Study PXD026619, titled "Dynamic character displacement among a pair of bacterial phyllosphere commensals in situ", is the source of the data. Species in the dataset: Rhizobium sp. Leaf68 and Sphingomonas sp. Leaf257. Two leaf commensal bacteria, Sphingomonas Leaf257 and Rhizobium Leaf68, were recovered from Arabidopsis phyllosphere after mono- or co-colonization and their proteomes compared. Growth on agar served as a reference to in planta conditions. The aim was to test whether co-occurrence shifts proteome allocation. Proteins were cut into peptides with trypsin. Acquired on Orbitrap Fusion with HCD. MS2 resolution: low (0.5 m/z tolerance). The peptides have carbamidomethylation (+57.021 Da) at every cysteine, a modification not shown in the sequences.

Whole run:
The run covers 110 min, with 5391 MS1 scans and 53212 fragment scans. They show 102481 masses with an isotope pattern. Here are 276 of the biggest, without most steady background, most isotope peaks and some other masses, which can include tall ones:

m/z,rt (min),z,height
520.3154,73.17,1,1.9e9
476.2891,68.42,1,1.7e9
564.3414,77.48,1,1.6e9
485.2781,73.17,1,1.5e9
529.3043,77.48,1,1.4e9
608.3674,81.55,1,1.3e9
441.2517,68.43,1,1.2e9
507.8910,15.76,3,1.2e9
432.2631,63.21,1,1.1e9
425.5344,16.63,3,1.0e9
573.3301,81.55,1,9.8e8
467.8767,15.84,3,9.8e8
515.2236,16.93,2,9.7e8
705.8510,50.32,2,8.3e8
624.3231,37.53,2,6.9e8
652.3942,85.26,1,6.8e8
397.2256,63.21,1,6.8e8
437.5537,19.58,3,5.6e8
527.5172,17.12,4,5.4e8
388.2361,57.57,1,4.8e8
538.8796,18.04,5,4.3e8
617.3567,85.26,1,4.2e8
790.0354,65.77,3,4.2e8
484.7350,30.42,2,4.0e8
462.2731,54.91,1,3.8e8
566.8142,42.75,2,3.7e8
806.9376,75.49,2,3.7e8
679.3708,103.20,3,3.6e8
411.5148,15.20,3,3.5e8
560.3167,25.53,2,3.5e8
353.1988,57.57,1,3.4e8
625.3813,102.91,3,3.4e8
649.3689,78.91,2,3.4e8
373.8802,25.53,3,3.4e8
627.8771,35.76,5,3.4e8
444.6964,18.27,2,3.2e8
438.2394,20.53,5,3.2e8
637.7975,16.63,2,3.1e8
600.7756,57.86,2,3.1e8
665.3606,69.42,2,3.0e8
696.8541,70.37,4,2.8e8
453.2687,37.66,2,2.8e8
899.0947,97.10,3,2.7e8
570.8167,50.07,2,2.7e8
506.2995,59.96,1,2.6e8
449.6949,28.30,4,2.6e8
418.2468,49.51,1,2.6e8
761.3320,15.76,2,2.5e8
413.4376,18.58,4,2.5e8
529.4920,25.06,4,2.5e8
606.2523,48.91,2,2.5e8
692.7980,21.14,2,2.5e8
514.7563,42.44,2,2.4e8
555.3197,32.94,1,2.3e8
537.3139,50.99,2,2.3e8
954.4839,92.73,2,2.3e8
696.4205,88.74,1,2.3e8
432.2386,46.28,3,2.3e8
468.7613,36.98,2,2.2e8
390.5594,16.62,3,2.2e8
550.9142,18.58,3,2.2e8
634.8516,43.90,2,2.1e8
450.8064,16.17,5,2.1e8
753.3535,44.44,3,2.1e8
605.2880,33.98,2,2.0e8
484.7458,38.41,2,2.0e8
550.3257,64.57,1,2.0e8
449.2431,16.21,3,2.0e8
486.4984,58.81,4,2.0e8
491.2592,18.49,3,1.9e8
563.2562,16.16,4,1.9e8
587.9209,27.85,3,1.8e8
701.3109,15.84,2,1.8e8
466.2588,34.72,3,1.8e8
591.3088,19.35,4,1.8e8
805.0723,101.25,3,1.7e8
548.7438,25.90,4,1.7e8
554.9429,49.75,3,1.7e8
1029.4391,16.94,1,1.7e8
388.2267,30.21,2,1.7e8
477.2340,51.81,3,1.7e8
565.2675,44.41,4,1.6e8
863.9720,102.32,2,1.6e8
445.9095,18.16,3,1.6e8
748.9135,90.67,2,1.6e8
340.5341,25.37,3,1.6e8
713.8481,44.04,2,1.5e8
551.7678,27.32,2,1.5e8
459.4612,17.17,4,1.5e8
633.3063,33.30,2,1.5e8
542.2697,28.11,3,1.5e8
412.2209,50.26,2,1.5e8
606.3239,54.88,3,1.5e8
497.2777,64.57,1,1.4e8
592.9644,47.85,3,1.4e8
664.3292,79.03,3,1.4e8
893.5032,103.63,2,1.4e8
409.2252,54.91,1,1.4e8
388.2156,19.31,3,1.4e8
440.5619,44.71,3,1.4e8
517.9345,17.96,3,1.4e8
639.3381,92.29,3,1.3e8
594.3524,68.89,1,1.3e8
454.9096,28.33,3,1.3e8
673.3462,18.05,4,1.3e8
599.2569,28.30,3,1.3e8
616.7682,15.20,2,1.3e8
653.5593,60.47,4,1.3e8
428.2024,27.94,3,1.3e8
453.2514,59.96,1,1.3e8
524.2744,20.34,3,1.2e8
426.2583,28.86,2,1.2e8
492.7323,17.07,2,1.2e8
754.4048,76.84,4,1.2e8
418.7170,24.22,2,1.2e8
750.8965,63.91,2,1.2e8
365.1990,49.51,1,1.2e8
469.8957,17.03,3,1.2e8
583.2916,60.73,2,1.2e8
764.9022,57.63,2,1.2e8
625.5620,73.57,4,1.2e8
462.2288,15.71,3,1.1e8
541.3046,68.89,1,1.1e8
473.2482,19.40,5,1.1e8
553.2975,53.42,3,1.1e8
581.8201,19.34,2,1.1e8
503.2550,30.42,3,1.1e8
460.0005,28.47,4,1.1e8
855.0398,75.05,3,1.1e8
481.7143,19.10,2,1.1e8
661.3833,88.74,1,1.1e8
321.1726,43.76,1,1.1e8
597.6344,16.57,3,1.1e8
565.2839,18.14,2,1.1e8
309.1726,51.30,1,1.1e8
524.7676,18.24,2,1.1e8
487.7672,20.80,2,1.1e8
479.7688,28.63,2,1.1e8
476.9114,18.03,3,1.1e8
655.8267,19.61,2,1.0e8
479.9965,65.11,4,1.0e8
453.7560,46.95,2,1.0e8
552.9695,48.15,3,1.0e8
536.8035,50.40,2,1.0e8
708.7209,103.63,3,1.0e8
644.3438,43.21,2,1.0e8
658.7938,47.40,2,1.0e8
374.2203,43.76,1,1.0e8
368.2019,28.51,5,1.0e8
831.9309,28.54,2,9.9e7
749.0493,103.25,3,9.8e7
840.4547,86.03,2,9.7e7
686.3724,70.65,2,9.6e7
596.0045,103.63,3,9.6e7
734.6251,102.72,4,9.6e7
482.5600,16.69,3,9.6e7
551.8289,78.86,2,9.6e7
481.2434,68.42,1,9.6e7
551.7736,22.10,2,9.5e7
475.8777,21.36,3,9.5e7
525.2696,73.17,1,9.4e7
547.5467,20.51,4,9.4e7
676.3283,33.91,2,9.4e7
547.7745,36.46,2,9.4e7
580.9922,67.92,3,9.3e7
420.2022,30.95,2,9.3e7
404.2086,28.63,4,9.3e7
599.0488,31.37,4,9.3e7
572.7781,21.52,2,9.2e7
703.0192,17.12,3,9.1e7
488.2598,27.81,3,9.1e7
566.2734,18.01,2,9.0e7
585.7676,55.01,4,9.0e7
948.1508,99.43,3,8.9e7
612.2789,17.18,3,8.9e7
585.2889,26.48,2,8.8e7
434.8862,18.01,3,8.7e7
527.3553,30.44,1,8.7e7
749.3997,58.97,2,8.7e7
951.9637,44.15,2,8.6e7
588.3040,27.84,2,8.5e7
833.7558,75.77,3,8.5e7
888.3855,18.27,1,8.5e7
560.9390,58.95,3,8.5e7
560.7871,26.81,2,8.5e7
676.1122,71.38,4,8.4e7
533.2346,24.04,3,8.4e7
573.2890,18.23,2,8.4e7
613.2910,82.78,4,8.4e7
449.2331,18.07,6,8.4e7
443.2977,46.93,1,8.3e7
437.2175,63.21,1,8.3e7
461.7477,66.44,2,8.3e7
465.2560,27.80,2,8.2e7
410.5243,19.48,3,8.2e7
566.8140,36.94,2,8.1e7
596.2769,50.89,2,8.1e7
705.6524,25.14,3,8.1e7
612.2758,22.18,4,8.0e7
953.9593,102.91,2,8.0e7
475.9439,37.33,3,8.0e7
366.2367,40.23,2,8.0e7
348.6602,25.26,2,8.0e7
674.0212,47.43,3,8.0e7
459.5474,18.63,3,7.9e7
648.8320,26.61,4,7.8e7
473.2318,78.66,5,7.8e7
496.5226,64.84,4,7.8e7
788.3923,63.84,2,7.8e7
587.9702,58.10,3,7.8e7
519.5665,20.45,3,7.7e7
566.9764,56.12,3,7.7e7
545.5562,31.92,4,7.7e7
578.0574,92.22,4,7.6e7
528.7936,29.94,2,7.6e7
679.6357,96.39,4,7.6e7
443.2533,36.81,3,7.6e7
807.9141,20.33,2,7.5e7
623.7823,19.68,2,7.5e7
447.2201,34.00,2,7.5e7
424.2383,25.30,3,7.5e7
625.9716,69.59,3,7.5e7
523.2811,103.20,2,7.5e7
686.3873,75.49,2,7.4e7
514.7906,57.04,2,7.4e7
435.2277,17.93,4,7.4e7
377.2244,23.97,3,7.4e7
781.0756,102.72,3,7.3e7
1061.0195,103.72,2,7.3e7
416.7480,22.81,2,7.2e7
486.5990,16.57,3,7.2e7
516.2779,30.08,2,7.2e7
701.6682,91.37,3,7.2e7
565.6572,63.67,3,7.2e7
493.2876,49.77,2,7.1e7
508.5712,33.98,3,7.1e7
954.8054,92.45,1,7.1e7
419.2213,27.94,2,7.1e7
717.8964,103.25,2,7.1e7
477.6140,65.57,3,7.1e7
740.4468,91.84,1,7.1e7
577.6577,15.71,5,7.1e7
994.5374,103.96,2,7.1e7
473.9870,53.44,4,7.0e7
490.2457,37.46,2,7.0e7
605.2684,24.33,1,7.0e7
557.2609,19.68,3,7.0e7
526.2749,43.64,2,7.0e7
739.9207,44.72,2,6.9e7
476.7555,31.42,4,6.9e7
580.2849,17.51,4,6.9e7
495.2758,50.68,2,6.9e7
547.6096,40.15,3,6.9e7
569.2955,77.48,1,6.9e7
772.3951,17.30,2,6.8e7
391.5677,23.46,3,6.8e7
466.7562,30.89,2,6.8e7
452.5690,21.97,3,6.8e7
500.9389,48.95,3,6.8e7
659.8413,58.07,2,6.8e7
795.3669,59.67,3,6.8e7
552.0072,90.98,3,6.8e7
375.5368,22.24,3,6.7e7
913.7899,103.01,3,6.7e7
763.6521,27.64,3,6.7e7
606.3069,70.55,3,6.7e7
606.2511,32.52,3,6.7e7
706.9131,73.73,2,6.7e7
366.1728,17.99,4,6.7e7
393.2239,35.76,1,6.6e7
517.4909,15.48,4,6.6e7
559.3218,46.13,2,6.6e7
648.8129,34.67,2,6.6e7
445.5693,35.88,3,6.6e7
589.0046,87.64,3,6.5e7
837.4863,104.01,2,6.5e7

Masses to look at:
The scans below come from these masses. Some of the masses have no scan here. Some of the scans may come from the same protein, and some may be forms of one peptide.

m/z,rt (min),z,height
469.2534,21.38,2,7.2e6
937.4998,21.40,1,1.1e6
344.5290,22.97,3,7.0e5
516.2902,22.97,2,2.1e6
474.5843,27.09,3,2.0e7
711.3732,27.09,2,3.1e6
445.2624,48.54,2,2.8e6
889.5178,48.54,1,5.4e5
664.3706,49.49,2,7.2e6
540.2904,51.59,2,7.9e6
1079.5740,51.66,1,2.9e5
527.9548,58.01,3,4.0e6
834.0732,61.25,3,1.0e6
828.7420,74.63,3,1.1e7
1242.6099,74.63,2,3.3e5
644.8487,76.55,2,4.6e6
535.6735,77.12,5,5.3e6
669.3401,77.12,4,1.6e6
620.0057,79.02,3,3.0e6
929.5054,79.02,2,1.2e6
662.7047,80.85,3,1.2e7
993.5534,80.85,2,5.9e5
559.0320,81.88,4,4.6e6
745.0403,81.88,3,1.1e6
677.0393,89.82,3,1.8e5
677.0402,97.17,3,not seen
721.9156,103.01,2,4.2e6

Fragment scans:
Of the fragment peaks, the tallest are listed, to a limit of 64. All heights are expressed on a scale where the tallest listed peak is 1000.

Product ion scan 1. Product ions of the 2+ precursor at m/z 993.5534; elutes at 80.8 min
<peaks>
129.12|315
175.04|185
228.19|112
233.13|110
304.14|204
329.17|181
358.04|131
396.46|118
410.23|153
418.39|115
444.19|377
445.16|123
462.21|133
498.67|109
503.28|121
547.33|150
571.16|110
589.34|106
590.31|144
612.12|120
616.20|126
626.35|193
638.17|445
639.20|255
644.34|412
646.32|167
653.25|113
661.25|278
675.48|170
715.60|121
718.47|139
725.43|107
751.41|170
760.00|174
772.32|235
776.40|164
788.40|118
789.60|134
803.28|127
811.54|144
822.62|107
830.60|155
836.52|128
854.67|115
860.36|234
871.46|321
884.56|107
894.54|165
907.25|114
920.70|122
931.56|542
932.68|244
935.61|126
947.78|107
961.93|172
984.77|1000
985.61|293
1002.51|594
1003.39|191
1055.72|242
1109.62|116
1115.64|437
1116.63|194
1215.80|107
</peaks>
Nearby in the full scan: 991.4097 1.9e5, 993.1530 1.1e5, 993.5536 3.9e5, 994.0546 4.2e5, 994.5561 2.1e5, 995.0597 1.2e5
Peak annotations:
mz,ion
984.77,p-H2O(2+)
1002.51,y11
931.56,y10
1115.64,y12
644.34,b6
444.19,b4
871.46,b8
661.25,y7
932.68,y10 M+1
1055.72,b10
772.32,b7
1116.63,y12 M+1
626.35,b6-H2O
1003.39,y11 M+1
175.04,y1
329.17,b3
590.31,y6
616.20,a6
445.16,b4 M+1
418.39,y4
Candidates, best first:
1. KLSDTVQVIAGNVATAAATR (high)

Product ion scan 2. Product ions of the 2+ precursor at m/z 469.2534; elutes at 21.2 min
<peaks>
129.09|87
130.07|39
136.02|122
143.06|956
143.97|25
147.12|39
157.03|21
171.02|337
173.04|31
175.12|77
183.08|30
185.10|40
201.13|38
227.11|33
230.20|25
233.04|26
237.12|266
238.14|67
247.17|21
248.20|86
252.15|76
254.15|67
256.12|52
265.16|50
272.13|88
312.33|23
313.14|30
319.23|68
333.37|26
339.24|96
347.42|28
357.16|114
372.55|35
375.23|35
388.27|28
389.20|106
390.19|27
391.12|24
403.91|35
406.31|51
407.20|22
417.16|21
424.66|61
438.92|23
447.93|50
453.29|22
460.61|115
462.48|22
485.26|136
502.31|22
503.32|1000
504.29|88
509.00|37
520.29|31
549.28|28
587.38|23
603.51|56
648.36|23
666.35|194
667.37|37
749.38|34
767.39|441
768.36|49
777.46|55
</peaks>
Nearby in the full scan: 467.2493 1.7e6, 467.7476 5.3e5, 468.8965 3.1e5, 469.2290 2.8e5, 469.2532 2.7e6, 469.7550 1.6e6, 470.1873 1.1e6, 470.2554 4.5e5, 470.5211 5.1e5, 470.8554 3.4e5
Peak annotations:
mz,ion
503.32,y5
143.06,a2
767.39,y7
171.02,b2
666.35,y6
485.26,y5-H2O
136.02,imm. Y
389.20,y4-NH3
272.13,b3
504.29,y5 M+1
129.09,y1-H2O
248.20,y2
319.23,y3
254.15,b3-H2O
406.31,y4
768.36,y7 M+1
147.12,y1
667.37,y6 M+1
749.38,y7-H2O
388.27,y4-H2O
390.19,y4-NH3 M+1
230.20,y2-H2O
648.36,y6-H2O
417.16,b4-H2O
Candidates, best first:
1. AVTYPSATK (high)

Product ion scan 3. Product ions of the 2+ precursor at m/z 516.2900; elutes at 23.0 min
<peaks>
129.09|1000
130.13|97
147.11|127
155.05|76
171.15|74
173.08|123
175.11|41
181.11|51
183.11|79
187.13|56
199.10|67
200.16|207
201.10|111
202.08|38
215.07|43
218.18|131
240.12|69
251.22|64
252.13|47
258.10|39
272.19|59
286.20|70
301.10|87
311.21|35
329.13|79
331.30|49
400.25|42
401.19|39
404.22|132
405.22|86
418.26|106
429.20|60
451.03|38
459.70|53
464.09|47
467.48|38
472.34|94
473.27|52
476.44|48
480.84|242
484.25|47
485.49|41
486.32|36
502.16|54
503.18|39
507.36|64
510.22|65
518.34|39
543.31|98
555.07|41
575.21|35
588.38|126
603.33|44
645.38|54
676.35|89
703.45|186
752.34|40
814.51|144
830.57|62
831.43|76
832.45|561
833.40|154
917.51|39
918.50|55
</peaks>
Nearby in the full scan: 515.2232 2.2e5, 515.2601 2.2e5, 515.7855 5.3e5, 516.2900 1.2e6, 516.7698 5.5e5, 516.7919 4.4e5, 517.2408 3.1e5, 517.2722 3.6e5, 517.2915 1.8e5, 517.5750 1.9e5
Peak annotations:
mz,ion
129.09,y1-H2O
832.45,y8
480.84,y9(2+)
200.16,b2
703.45,y7
833.40,y8 M+1
814.51,b8
218.18,y2
147.11,y1
588.38,y6
418.26,y4
301.10,a3
183.11,b2-NH3
329.13,b3
331.30,y3
484.25,b5-NH3
400.25,y4-H2O
311.21,b3-H2O
Candidates, best first:
1. AKEDGLSIAK (high)

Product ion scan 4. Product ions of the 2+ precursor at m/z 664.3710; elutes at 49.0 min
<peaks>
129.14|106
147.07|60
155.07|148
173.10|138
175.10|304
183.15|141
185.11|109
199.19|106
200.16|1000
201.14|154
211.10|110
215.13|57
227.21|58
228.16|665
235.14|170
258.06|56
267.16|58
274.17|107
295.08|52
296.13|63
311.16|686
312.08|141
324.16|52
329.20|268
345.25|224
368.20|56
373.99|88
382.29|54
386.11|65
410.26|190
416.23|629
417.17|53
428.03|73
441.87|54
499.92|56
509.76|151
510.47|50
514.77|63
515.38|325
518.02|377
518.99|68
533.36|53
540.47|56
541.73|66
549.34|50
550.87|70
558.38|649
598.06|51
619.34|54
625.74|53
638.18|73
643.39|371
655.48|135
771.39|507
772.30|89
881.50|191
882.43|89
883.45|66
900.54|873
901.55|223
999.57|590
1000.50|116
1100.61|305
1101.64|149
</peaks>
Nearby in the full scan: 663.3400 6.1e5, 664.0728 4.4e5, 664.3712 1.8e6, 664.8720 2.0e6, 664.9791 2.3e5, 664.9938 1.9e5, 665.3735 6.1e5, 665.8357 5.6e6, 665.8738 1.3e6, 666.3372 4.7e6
Peak annotations:
mz,ion
200.16,a2
900.54,y8
311.16,b3-H2O
228.16,b2
416.23,y4
999.57,y9
771.39,y7
643.39,y6
515.38,y5
1100.61,y10
175.10,y1
329.20,b3
345.25,y3
901.55,y8 M+1
410.26,b4-H2O
1101.64,y10 M+1
655.48,p-H2O(2+)
1000.50,y9 M+1
211.10,b2-NH3
274.17,y2
772.30,y7 M+1
550.87,y10(2+)
417.17,y4 M+1
Candidates, best first:
1. NLTVEQQVAAVR (high)

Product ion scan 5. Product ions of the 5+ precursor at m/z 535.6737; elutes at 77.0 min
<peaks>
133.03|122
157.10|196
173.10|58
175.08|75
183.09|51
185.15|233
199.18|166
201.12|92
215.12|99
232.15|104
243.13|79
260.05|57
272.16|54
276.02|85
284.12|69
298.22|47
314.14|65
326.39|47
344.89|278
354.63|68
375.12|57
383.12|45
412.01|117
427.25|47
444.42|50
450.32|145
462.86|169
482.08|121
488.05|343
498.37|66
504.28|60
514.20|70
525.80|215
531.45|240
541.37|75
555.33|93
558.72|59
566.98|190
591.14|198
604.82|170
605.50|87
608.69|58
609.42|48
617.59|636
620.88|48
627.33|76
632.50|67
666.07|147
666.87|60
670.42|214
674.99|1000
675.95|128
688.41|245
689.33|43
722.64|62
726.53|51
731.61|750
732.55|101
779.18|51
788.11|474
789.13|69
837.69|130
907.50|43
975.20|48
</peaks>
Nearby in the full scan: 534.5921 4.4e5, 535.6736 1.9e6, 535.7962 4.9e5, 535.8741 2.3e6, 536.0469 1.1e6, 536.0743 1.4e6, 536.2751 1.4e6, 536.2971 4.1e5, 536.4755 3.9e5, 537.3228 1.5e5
Peak annotations:
mz,ion
674.99,y12(2+)
731.61,y13(2+)
617.59,y11(2+)
788.11,y14(2+)
488.05,y13(3+)
531.45,y9(2+)
185.15,b2
525.80,y14(3+)
157.10,a2 or y1-H2O
566.98,y10(2+)
462.86,y8(2+)
666.07,y12-H2O(2+)
450.32,y12(3+)
837.69,y15(2+)
627.33,b6
175.08,y1
498.37,b5
173.10,y3(2+)
975.20,y17(2+)
609.42,b6-H2O
427.25,b4
298.22,b3
907.50,y8-NH3
Candidates, best first:
1. ALIEAEVDCVIIDTAHGHNRDVAR (high)

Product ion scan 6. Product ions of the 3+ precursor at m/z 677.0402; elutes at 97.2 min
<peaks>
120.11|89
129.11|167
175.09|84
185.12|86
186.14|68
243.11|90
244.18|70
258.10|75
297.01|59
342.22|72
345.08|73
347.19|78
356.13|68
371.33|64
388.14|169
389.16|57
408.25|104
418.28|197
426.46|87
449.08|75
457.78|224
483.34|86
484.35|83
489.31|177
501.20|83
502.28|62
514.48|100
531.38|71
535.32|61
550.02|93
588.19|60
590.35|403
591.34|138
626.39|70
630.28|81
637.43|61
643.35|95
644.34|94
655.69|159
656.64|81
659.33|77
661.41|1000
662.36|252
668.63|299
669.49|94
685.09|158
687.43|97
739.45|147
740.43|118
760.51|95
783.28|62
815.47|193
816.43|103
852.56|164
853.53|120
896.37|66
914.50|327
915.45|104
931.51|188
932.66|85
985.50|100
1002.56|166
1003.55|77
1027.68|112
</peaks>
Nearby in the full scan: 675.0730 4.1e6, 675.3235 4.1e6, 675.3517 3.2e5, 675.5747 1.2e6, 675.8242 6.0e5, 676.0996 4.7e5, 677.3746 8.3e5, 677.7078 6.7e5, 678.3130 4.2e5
Peak annotations: none made
Candidates, best first: no peptide assigned

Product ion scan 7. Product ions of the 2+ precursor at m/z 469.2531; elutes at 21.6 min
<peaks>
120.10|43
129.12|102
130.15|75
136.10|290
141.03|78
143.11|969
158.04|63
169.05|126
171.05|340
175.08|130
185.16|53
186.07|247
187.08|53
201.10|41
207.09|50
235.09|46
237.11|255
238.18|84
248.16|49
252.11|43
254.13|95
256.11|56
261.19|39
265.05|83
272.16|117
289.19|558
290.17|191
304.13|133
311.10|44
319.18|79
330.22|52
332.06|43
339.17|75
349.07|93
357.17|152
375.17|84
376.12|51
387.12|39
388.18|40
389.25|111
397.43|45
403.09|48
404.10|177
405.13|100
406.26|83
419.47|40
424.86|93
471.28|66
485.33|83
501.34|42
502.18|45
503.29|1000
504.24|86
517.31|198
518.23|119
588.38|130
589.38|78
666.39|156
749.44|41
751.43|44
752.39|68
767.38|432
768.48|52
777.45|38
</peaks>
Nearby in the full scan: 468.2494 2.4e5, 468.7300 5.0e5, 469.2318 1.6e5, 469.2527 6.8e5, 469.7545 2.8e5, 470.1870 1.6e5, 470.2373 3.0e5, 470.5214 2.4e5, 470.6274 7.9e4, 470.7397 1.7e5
Same precursor as scan 2 and at about the same time. Recurring here: scan 2's b2, b3, y2, y3, y4, y5, y6 and y7.
Peak annotations:
mz,ion
503.29,y5
143.11,a2
767.38,y7
171.05,b2
136.10,imm. Y
666.39,y6
272.16,b3
129.12,y1-H2O
254.13,b3-H2O
504.24,y5 M+1
406.26,y4
319.18,y3
768.48,y7 M+1
248.16,y2
252.11,y5(2+)
749.44,y7-H2O
388.18,y4-H2O
Candidates, best first:
1. AVTYPSATK (high)

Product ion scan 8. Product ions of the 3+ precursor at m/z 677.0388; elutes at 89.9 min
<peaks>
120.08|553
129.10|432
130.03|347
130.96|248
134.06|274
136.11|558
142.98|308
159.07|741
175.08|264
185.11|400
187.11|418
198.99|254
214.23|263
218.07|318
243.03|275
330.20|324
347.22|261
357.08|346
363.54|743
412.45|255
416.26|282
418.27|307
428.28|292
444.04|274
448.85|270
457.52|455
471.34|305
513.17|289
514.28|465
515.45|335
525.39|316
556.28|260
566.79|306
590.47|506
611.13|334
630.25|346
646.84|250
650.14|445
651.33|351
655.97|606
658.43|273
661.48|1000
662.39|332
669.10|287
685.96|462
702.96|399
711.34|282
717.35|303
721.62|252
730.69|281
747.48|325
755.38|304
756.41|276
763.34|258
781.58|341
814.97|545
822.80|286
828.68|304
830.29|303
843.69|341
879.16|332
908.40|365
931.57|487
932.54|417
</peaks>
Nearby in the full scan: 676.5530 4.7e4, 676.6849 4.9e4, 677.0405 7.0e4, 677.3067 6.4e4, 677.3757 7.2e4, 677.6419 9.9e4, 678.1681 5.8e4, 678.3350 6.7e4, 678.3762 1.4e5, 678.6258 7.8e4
Peak annotations: none made
Candidates, best first: unidentified

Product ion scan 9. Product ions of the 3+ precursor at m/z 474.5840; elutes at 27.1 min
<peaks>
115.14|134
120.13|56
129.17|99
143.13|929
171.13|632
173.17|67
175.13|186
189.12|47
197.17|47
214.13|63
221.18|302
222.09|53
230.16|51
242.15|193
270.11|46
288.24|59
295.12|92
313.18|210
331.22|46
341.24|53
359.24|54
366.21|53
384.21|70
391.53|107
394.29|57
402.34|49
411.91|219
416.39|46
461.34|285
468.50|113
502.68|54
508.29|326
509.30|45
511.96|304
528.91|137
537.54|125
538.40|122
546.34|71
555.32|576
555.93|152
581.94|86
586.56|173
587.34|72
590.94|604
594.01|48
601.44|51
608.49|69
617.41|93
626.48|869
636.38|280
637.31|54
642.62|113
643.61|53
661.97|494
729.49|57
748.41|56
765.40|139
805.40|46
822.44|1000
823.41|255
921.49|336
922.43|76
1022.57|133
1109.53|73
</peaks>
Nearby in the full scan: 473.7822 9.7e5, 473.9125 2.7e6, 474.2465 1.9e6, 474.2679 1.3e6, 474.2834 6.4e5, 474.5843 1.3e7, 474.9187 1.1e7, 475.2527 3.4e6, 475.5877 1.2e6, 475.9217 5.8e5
Peak annotations:
mz,ion
822.44,y7
143.13,a2
626.48,y12(2+)
171.13,b2
590.94,y11(2+)
555.32,y10(2+)
661.97,y13(2+)
921.49,y8
508.29,y4
511.96,y9(2+)
461.34,y8(2+)
636.38,y5
823.41,y7 M+1
411.91,y7(2+)
313.18,b4
242.15,b3
175.13,y1
765.40,y6
1022.57,y9
617.41,y12-H2O(2+)
295.12,b4-H2O
581.94,y11-H2O(2+)
922.43,y8 M+1
1109.53,y10
546.34,y10-H2O(2+)
214.13,a3
120.13,imm. F
748.41,y6-NH3
637.31,y5 M+1
805.40,y7-NH3
509.30,y4 M+1
Candidates, best first:
1. VAAASTVGEKGFER (high)

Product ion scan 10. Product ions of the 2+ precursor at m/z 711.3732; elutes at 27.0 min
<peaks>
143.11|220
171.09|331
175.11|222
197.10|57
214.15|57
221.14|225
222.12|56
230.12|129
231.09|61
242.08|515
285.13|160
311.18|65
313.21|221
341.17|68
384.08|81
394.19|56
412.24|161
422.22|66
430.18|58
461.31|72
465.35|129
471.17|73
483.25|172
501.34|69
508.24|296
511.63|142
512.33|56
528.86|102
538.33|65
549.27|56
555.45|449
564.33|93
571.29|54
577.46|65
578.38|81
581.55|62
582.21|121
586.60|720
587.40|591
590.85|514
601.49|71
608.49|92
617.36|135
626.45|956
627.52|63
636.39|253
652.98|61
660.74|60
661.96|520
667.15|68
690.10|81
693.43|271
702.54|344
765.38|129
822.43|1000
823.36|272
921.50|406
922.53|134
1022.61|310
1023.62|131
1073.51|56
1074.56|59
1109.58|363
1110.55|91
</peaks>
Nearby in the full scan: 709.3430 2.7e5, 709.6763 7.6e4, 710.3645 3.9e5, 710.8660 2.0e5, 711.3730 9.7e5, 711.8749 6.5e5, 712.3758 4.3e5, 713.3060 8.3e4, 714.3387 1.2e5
The same neutral mass as scan 9, in a different charge state and at about the same time. Recurring here: that scan's y8, y8(2+), y9, y10, y10(2+), y11(2+), y12(2+) and y13(2+).
Peak annotations:
mz,ion
822.43,y7
626.45,y12(2+)
661.96,y13(2+)
242.08,b3
590.85,y11(2+)
555.45,y10(2+)
921.50,y8
1109.58,y10
702.54,p-H2O(2+)
171.09,b2
1022.61,y9
508.24,y4
823.36,y7 M+1
636.39,y5
175.11,y1
313.21,b4
143.11,a2
483.25,b6-H2O
285.13,a4
617.36,y12-H2O(2+)
922.53,y8 M+1
1023.62,y9 M+1
765.38,y6
1110.55,y10 M+1
461.31,y8(2+)
501.34,b6
652.98,y13-H2O(2+)
214.15,a3
Candidates, best first:
1. VAAASTVGEKGFER (high)

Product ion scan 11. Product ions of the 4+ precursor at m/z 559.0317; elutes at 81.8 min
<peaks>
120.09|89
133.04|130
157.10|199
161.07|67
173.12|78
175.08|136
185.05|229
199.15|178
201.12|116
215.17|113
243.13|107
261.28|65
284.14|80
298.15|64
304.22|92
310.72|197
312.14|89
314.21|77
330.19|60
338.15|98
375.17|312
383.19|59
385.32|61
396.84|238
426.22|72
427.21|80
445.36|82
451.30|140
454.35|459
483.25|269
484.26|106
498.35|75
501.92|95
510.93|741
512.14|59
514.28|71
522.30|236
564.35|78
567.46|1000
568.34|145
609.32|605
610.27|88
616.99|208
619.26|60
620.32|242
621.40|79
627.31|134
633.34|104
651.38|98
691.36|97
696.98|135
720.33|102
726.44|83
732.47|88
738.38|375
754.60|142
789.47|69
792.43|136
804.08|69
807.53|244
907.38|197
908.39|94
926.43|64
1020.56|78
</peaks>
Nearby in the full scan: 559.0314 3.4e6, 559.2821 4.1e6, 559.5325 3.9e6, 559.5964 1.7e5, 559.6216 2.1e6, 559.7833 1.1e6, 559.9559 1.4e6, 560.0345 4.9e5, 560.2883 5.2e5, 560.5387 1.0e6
Against scan 5, this peptide measures about 441.23 Da lighter. The peaks in common include scan 5's b2, b3, b4, b5, b6 and y1. Shifted by that mass, divided by the ion's charge: scan 5's y9(2+) to 310.72 (y5(2+) here), y11(2+) to 396.84 (y7(2+) here), y12(2+) to 454.35 (y8(2+) here), y13(2+) to 510.93 (y9(2+) here), y14(2+) to 567.46 (y10(2+) here).
Peak annotations:
mz,ion
567.46,y10(2+)
510.93,y9(2+)
609.32,b6-H2O
454.35,y8(2+)
483.25,y4
807.53,b15(2+)
620.32,y5
396.84,y7(2+)
185.05,b2
616.99,y11(2+)
157.10,a2 or y1-H2O
907.38,y8
310.72,y5(2+)
754.60,y13(2+)
792.43,y7
175.08,y1
696.98,y12(2+)
627.31,b6
484.26,y4 M+1
691.36,y6
908.39,y8 M+1
610.27,b6-H2O M+1
726.44,b7
427.21,b4
621.40,y5 M+1
1020.56,y9
498.35,b5
426.22,y3
804.08,y14(2+)
298.15,b3
Candidates, best first:
1. ALIEAEVDCVIIDTAHGHNR (high)

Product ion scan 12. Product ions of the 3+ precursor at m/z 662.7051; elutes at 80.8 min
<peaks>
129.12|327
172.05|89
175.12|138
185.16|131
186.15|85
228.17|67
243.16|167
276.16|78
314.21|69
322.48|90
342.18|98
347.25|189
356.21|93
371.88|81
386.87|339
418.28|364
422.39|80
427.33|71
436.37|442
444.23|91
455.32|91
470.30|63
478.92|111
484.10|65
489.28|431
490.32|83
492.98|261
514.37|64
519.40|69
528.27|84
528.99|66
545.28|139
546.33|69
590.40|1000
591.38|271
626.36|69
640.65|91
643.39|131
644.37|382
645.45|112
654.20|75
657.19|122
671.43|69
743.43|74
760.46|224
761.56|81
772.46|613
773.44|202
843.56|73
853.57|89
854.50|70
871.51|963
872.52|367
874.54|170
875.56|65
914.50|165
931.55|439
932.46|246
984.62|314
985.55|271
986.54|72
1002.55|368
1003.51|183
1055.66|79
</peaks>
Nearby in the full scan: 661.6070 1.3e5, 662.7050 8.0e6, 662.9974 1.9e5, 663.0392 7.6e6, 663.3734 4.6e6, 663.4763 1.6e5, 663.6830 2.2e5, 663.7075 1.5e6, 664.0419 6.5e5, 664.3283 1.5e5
The same neutral mass as scan 1, at another charge and at about the same time. Shared peaks include that scan's b7, b8, b10, y1, y4, y6, y10 and y11.
Peak annotations:
mz,ion
590.40,y6
871.51,b8
772.46,b7
436.37,b8(2+)
931.55,y10
489.28,y5
644.37,b6
1002.55,y11
872.52,b8 M+1
418.28,y4
386.87,b7(2+)
984.62,b9
591.38,y6 M+1
492.98,b9(2+) or y11-H2O(2+)
932.46,y10 M+1
760.46,y8
773.44,b7 M+1
347.25,y3
1003.51,y11 M+1
874.54,y9
914.50,y10-NH3
545.28,b5
175.12,y1
643.39,y7-H2O
645.45,b6 M+1
444.23,b4
853.57,b8-H2O
528.27,b5-NH3 or b10(2+)
490.32,y5 M+1
761.56,y8 M+1
1055.66,b10
276.16,y2
743.43,y8-NH3
843.56,a8
519.40,b10-H2O(2+)
626.36,b6-H2O
875.56,y9 M+1
Candidates, best first:
1. KLSDTVQVIAGNVATAAATR (high)

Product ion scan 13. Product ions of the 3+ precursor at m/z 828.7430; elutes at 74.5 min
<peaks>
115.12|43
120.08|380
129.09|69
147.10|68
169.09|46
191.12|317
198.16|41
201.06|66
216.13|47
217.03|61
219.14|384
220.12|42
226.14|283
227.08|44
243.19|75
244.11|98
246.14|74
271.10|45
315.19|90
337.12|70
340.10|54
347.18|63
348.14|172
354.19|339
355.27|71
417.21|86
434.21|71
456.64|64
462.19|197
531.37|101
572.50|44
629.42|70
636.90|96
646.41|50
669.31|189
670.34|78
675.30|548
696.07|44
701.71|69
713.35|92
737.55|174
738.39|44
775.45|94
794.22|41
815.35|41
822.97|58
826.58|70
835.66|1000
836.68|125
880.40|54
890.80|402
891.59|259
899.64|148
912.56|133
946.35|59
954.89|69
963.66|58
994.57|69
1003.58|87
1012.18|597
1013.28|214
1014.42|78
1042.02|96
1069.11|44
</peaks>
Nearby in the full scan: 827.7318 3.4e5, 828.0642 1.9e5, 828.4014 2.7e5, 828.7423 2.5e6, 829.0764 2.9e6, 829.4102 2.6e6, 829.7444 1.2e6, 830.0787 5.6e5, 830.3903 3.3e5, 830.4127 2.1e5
Peak annotations:
mz,ion
835.66,y15(2+)
1012.18,y18(2+)
675.30,y18(3+)
219.14,b2
120.08,imm. F
191.12,a2
462.19,b4
669.31,b6-H2O
737.55,y13(2+)
348.14,b3
899.64,y16(2+)
912.56,y8
531.37,y5
775.45,y7
713.35,y19(3+)
246.14,y2
434.21,a4
994.57,b9-NH3
129.09,y1-H2O
147.10,y1
347.18,y3
963.66,y17(2+)
646.41,y6
1069.11,y19(2+)
815.35,b7
Candidates, best first:
1. FAENPQQPVSELMTHEDLATVK (high)

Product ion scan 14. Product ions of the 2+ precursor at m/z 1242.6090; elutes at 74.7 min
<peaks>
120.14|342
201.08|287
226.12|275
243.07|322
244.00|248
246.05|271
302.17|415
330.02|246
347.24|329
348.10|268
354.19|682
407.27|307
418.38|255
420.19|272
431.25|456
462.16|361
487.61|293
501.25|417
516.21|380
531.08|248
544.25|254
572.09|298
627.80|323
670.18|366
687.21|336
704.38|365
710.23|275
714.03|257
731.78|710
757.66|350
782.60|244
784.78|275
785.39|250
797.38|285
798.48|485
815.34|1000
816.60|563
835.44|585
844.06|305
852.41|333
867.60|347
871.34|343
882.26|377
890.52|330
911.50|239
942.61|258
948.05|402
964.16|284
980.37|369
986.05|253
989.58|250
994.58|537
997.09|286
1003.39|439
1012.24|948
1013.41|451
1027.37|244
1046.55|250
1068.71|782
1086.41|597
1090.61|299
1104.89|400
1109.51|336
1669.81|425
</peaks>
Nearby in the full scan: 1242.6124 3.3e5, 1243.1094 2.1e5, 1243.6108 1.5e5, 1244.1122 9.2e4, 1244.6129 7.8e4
Same neutral mass as scan 13, in a different charge state and at about the same time. The peaks in common include scan 13's b4, b7, y2, y3, y15(2+) and y18(2+).
Peak annotations:
mz,ion
815.34,b7
1012.24,y18(2+)
835.44,y15(2+)
1669.81,y15
670.18,b6-NH3
462.16,b4
687.21,b6
347.24,y3
201.08,b2-H2O
797.38,b7-H2O
246.05,y2
418.38,y4
531.08,y5 or a5
330.02,b3-H2O
Candidates, best first:
1. FAENPQQPVSELMTHEDLATVK (fairly high)

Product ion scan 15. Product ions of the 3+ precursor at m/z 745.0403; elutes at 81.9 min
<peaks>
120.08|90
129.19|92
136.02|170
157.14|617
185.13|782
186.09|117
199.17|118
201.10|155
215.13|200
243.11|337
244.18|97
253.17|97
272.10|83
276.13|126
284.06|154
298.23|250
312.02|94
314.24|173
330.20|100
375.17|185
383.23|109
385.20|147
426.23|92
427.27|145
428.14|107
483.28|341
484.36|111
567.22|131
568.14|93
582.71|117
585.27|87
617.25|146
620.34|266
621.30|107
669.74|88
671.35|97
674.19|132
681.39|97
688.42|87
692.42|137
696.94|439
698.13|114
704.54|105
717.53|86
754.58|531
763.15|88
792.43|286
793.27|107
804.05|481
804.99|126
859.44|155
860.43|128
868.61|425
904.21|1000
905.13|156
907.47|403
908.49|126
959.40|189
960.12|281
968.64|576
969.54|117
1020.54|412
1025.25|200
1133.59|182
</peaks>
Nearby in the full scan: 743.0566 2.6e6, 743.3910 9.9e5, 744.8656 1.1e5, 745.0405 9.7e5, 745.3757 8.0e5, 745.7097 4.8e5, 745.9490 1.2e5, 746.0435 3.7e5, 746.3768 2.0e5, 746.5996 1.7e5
The same neutral mass as scan 11, in a different charge state and at about the same time. Shared peaks include that scan's y5, y7, y8, y9, y10(2+), y12(2+), y13(2+) and y14(2+).
Peak annotations:
mz,ion
904.21,y16(2+)
185.13,b2
157.14,a2 or y1-H2O
968.64,y17(2+)
754.58,y13(2+)
804.05,y14(2+)
696.94,y12(2+)
868.61,y15(2+)
1020.54,y9
907.47,y8
483.28,y4
792.43,y7
620.34,y5
298.23,b3
1025.25,y18(2+)
1133.59,y10
427.27,b4
567.22,y10(2+)
908.49,y8 M+1
484.36,y4 M+1
621.30,y5 M+1
793.27,y7 M+1
426.23,y3
763.15,b14-H2O(2+)
Candidates, best first:
1. ALIEAEVDCVIIDTAHGHNR (high)

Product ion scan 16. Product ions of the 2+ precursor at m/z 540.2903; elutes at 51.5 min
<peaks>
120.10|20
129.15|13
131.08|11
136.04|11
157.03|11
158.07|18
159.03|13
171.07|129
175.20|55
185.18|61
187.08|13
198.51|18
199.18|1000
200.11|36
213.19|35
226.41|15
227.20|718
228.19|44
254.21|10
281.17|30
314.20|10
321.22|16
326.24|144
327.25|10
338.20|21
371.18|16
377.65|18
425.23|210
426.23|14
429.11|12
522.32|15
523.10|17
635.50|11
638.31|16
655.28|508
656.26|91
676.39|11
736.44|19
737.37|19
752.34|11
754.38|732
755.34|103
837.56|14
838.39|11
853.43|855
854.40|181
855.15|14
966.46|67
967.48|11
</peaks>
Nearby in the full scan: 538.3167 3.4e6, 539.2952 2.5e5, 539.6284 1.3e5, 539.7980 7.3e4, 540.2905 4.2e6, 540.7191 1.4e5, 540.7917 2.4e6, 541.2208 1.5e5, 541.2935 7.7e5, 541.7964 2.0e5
Peak annotations:
mz,ion
199.18,a2
853.43,y7
754.38,y6
227.20,b2
655.28,y5
425.23,y3
854.40,y7 M+1
326.24,b3
755.34,y6 M+1
656.26,y5 M+1
966.46,y8
175.20,y1
338.20,y2
426.23,y3 M+1
967.48,y8 M+1
Candidates, best first:
1. LLVVDDSYR (high)

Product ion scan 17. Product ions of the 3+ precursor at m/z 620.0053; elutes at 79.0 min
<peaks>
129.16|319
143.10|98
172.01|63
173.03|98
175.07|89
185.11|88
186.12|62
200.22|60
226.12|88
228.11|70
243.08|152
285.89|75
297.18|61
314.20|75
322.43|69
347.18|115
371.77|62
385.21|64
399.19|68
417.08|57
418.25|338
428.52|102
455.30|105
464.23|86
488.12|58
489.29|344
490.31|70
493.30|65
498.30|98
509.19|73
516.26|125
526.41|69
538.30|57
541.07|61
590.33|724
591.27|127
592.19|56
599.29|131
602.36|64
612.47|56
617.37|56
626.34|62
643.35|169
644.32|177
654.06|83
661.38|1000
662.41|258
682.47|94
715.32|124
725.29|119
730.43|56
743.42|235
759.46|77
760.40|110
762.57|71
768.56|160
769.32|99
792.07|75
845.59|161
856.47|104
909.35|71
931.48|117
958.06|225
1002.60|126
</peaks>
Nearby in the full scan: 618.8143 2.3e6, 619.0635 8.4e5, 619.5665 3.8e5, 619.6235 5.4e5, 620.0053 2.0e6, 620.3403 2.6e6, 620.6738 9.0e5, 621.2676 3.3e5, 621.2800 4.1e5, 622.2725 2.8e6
Against scan 1, the neutral mass is about 128.10 Da lighter. The peaks in common include that scan's y1, y4, y6, y7, y10 and y11. Moved by the same mass: scan 1's b6 to 516.26 (b5 here), b7 to 644.32 (b6 here), b8 to 743.42 (b7 here).
Peak annotations:
mz,ion
661.38,y7
590.33,y6
489.29,y5
418.25,y4
662.41,y7 M+1
743.42,b7
644.32,b6
643.35,y7-H2O
591.27,y6 M+1
1002.60,y11
516.26,b5
725.29,b7-H2O
931.48,y10
347.18,y3
760.40,y8
455.30,b9-H2O(2+)
856.47,b8
173.03,a2
498.30,b5-H2O
175.07,y1
464.23,b9(2+)
792.07,b17(2+)
490.31,y5 M+1
399.19,b4-H2O
417.08,b4
Candidates, best first:
1. LSDTVQVIAGNVATAAATR (high)

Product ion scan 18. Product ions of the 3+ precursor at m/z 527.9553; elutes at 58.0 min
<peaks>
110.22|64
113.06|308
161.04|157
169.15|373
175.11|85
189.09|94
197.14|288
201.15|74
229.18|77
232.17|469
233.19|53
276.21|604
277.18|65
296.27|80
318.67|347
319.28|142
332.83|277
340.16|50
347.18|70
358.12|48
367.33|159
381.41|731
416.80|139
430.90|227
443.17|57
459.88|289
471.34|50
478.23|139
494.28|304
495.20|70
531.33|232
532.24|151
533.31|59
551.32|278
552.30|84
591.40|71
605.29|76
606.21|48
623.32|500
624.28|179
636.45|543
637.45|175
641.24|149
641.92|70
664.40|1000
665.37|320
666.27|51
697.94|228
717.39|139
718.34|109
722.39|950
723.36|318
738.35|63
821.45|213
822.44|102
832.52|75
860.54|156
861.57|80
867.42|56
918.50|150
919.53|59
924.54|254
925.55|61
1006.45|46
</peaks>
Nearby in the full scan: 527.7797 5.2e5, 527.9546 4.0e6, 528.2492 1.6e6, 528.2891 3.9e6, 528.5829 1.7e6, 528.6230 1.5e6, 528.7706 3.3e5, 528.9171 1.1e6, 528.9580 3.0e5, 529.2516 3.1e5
Peak annotations:
mz,ion
664.40,b6
722.39,y6
381.41,b7(2+)
276.21,b5(2+) or b2-H2O
623.32,y5
232.17,y2
665.37,b6 M+1
723.36,y6 M+1
494.28,y4 or b4
459.88,y8(2+)
551.32,b5
332.83,b6(2+)
430.90,b8(2+)
821.45,y7
624.28,y5 M+1
860.54,b8
918.50,y8
822.44,y7 M+1
175.11,y1
552.30,b5 M+1
861.57,b8 M+1
605.29,y5-H2O
347.18,y3
919.53,y8 M+1
471.34,b9-H2O(2+)
Candidates, best first:
1. HRISGIPVVEFDGR (high)

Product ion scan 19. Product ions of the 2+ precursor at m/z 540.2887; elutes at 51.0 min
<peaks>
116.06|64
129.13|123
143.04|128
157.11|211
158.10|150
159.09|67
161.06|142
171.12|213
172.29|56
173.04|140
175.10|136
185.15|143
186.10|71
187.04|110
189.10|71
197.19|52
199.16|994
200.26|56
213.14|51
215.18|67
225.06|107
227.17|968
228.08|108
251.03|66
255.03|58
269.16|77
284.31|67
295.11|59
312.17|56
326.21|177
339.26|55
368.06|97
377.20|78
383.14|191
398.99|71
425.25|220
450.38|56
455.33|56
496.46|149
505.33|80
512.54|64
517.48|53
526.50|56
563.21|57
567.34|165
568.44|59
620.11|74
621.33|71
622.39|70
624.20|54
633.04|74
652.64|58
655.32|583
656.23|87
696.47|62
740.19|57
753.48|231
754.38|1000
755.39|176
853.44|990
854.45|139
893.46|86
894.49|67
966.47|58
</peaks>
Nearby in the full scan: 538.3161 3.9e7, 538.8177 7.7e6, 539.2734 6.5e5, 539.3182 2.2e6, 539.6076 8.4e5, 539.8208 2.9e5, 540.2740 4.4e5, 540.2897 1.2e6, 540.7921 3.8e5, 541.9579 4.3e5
Same precursor as scan 16 and at about the same time. Recurring here: scan 16's b2, b3, y1, y3, y6, y7 and y8.
Peak annotations:
mz,ion
754.38,y6
199.16,a2
853.44,y7
227.17,b2
655.32,y5 or b6
425.25,y3
157.11,y1-H2O
326.21,b3
755.39,y6 M+1
854.45,y7 M+1
175.10,y1
966.47,y8
Candidates, best first:
1. LLVVDDSYR (high)

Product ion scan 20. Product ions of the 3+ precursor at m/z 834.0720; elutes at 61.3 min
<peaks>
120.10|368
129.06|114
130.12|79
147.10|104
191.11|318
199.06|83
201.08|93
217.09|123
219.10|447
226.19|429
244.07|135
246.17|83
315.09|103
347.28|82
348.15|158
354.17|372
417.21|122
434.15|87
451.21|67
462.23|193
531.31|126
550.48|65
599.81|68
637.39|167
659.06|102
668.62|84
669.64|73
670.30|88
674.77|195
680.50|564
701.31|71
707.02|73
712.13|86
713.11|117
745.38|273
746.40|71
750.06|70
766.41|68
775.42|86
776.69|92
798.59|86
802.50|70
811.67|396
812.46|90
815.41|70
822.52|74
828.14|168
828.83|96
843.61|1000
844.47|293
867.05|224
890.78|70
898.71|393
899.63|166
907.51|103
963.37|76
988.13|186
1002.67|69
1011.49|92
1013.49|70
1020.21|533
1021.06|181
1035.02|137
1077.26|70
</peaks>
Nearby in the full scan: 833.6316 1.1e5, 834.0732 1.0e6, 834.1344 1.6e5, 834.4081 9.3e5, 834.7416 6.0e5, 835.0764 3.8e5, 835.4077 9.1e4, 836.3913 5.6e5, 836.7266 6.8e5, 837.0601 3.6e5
Compared with scan 13, this peptide measures about 15.99 Da heavier. The peaks in common include scan 13's b3, b4, b7, y1, y2, y3, y5 and y7. Moved by the same mass, divided by the ion's charge: that scan's y13(2+) to 745.38, y15(2+) to 843.61, y16(2+) to 907.51, y18(2+) to 1020.21, y18(3+) to 680.50.
Peak annotations:
mz,ion
843.61,y15(2+)
680.50,y18(3+)
1020.21,y18(2+)
219.10,b2
120.10,imm. F
191.11,a2
745.38,y13(2+)
462.23,b4
828.14,p-H2O(3+)
637.39,y11(2+)
348.15,b3
531.31,y5
129.06,y1-H2O
147.10,y1
907.51,y16(2+)
201.08,b2-H2O
1011.49,b9
670.30,b6-NH3
434.15,a4
775.42,y7
246.17,y2
347.28,y3
1013.49,y9
815.41,b7
1077.26,y19(2+)
Candidates, best first:
1. FAENPQQPVSELM(ox)THEDLATVK (high)

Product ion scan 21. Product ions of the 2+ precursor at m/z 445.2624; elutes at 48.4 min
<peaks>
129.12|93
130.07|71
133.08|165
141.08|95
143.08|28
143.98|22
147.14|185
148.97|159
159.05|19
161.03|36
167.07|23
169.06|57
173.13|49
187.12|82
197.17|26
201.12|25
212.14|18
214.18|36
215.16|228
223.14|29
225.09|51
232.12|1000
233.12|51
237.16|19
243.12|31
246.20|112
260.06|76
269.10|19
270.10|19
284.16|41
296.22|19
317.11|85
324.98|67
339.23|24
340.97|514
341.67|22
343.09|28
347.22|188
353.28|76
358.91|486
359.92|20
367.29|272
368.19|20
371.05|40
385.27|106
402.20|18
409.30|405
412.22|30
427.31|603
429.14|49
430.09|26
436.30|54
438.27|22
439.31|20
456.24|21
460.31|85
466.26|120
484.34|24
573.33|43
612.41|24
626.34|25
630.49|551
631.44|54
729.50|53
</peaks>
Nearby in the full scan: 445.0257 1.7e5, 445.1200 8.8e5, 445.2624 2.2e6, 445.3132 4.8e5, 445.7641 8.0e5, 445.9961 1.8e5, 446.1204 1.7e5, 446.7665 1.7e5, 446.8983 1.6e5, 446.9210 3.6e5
Peak annotations:
mz,ion
232.12,a2
630.49,y6
347.22,y3
147.14,y1
133.08,a1
246.20,y2
129.12,y1-H2O
317.11,b3
460.31,y4
260.06,b2
436.30,p-H2O(2+)
631.44,y6 M+1
729.50,y7
573.33,y5
412.22,b4-H2O
626.34,b6-H2O
612.41,y6-H2O
Candidates, best first:
1. CVGLITVK (high)

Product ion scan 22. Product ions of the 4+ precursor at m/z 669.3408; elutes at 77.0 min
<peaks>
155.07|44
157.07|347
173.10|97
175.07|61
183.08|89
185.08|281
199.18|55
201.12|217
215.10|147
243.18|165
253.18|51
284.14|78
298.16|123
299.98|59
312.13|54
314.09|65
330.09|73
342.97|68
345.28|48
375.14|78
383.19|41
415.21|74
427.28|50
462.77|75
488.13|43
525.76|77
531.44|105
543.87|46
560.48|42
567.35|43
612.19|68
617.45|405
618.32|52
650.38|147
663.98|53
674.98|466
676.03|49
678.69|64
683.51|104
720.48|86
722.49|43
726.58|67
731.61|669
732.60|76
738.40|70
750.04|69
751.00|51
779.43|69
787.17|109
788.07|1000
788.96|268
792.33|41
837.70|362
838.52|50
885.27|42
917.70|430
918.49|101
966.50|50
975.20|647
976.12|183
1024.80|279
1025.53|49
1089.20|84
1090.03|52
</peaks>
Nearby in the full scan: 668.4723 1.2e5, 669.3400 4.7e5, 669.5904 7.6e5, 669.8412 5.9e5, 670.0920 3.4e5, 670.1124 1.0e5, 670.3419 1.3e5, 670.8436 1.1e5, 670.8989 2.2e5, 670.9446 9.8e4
Same neutral mass as scan 5, in a different charge state and at about the same time. Recurring here: that scan's y8(2+), y9(2+), y11(2+), y12(2+), y13(2+), y14(2+), y15(2+) and y17(2+).
Peak annotations:
mz,ion
788.07,y14(2+)
731.61,y13(2+)
975.20,y17(2+)
674.98,y12(2+)
917.70,y16(2+)
617.45,y11(2+)
837.70,y15(2+)
157.07,a2 or y1-H2O
185.08,b2
1024.80,y18(2+)
650.38,y17(3+)
298.16,b3
531.44,y9(2+)
683.51,y18(3+)
173.10,y3(2+)
720.48,y19-H2O(3+)
1089.20,y19(2+)
462.77,y8(2+)
175.07,y1
663.98,b12(2+)
427.28,b4
345.28,y3
Candidates, best first:
1. ALIEAEVDCVIIDTAHGHNRDVAR (high)

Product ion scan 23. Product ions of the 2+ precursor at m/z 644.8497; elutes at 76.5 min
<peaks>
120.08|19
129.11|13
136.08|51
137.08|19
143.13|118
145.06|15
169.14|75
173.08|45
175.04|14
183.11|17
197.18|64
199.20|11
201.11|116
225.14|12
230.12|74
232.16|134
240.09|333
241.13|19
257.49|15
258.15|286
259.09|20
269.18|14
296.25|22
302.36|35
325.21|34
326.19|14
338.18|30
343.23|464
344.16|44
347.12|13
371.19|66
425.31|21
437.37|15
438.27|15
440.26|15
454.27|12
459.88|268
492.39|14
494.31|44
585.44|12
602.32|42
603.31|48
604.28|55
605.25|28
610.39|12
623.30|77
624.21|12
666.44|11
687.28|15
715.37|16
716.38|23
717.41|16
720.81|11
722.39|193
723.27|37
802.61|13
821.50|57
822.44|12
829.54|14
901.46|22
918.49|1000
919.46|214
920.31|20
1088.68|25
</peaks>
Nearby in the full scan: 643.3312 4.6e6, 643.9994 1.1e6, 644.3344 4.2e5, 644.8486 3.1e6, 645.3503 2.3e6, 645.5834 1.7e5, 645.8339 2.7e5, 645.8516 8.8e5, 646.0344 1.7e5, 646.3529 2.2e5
Compared with scan 18, this peptide measures about 293.16 Da lighter. Shared peaks include that scan's y2, y5, y6, y7, y8 and y8(2+). Moved by the same mass: scan 18's b5 to 258.15 (b3 here), b6 to 371.19 (b4 here).
Peak annotations:
mz,ion
918.49,y8
343.23,a4
240.09,b3-H2O
258.15,b3
459.88,y8(2+)
919.46,y8 M+1
722.39,y6
232.16,y2
201.11,b2
623.30,y5
230.12,a3
371.19,b4
821.50,y7
173.08,a2
494.31,y4
723.27,y6 M+1
1088.68,y10
901.46,y8-NH3
822.44,y7 M+1
624.21,y5 M+1
666.44,b7
Candidates, best first:
1. ISGIPVVEFDGR (high)

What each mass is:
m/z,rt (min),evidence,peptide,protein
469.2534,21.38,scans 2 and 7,AVTYPSATK,guaB
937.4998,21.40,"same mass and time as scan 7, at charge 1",AVTYPSATK,guaB
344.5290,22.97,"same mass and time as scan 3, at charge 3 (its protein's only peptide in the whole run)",AKEDGLSIAK,Transposase IS30-like HTH domain-containing protein (A0A147J2I5) (rests on one peptide)
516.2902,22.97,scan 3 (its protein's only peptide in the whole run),AKEDGLSIAK,Transposase IS30-like HTH domain-containing protein (A0A147J2I5) (rests on one peptide)
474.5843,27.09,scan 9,VAAASTVGEKGFER,guaB
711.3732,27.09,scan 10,VAAASTVGEKGFER,guaB
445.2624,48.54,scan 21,CVGLITVK,guaB
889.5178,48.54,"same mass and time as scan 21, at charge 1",CVGLITVK,guaB
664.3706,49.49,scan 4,NLTVEQQVAAVR,a variant or close relative of guaB
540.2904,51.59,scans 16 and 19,LLVVDDSYR,guaB
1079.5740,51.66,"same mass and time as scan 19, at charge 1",LLVVDDSYR,guaB
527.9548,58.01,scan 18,HRISGIPVVEFDGR,guaB
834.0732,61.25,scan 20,FAENPQQPVSELM(ox)THEDLATVK,guaB
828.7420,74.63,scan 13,FAENPQQPVSELMTHEDLATVK,guaB
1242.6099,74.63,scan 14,FAENPQQPVSELMTHEDLATVK,guaB
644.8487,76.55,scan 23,ISGIPVVEFDGR,guaB
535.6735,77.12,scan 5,ALIEAEVDCVIIDTAHGHNRDVAR,guaB
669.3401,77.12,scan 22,ALIEAEVDCVIIDTAHGHNRDVAR,guaB
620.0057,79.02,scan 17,LSDTVQVIAGNVATAAATR,guaB
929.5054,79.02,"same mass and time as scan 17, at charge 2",LSDTVQVIAGNVATAAATR,guaB
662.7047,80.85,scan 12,KLSDTVQVIAGNVATAAATR,guaB
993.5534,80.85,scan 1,KLSDTVQVIAGNVATAAATR,guaB
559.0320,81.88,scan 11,ALIEAEVDCVIIDTAHGHNR,guaB
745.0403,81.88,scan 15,ALIEAEVDCVIIDTAHGHNR,guaB
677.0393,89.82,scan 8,unassigned,-
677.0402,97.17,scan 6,unassigned,-
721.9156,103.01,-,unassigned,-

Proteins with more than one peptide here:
- Scans 1, 2, 4, 5, 7, 9, 10, 11, 12, 13, 14, 15, 16, 17, 18, 19, 20, 21, 22 and 23: 12 peptides of Inosine-5'-monophosphate dehydrogenase (guaB, A0ABU5LL52, Sphingomonas sanguinis) or of its close relatives.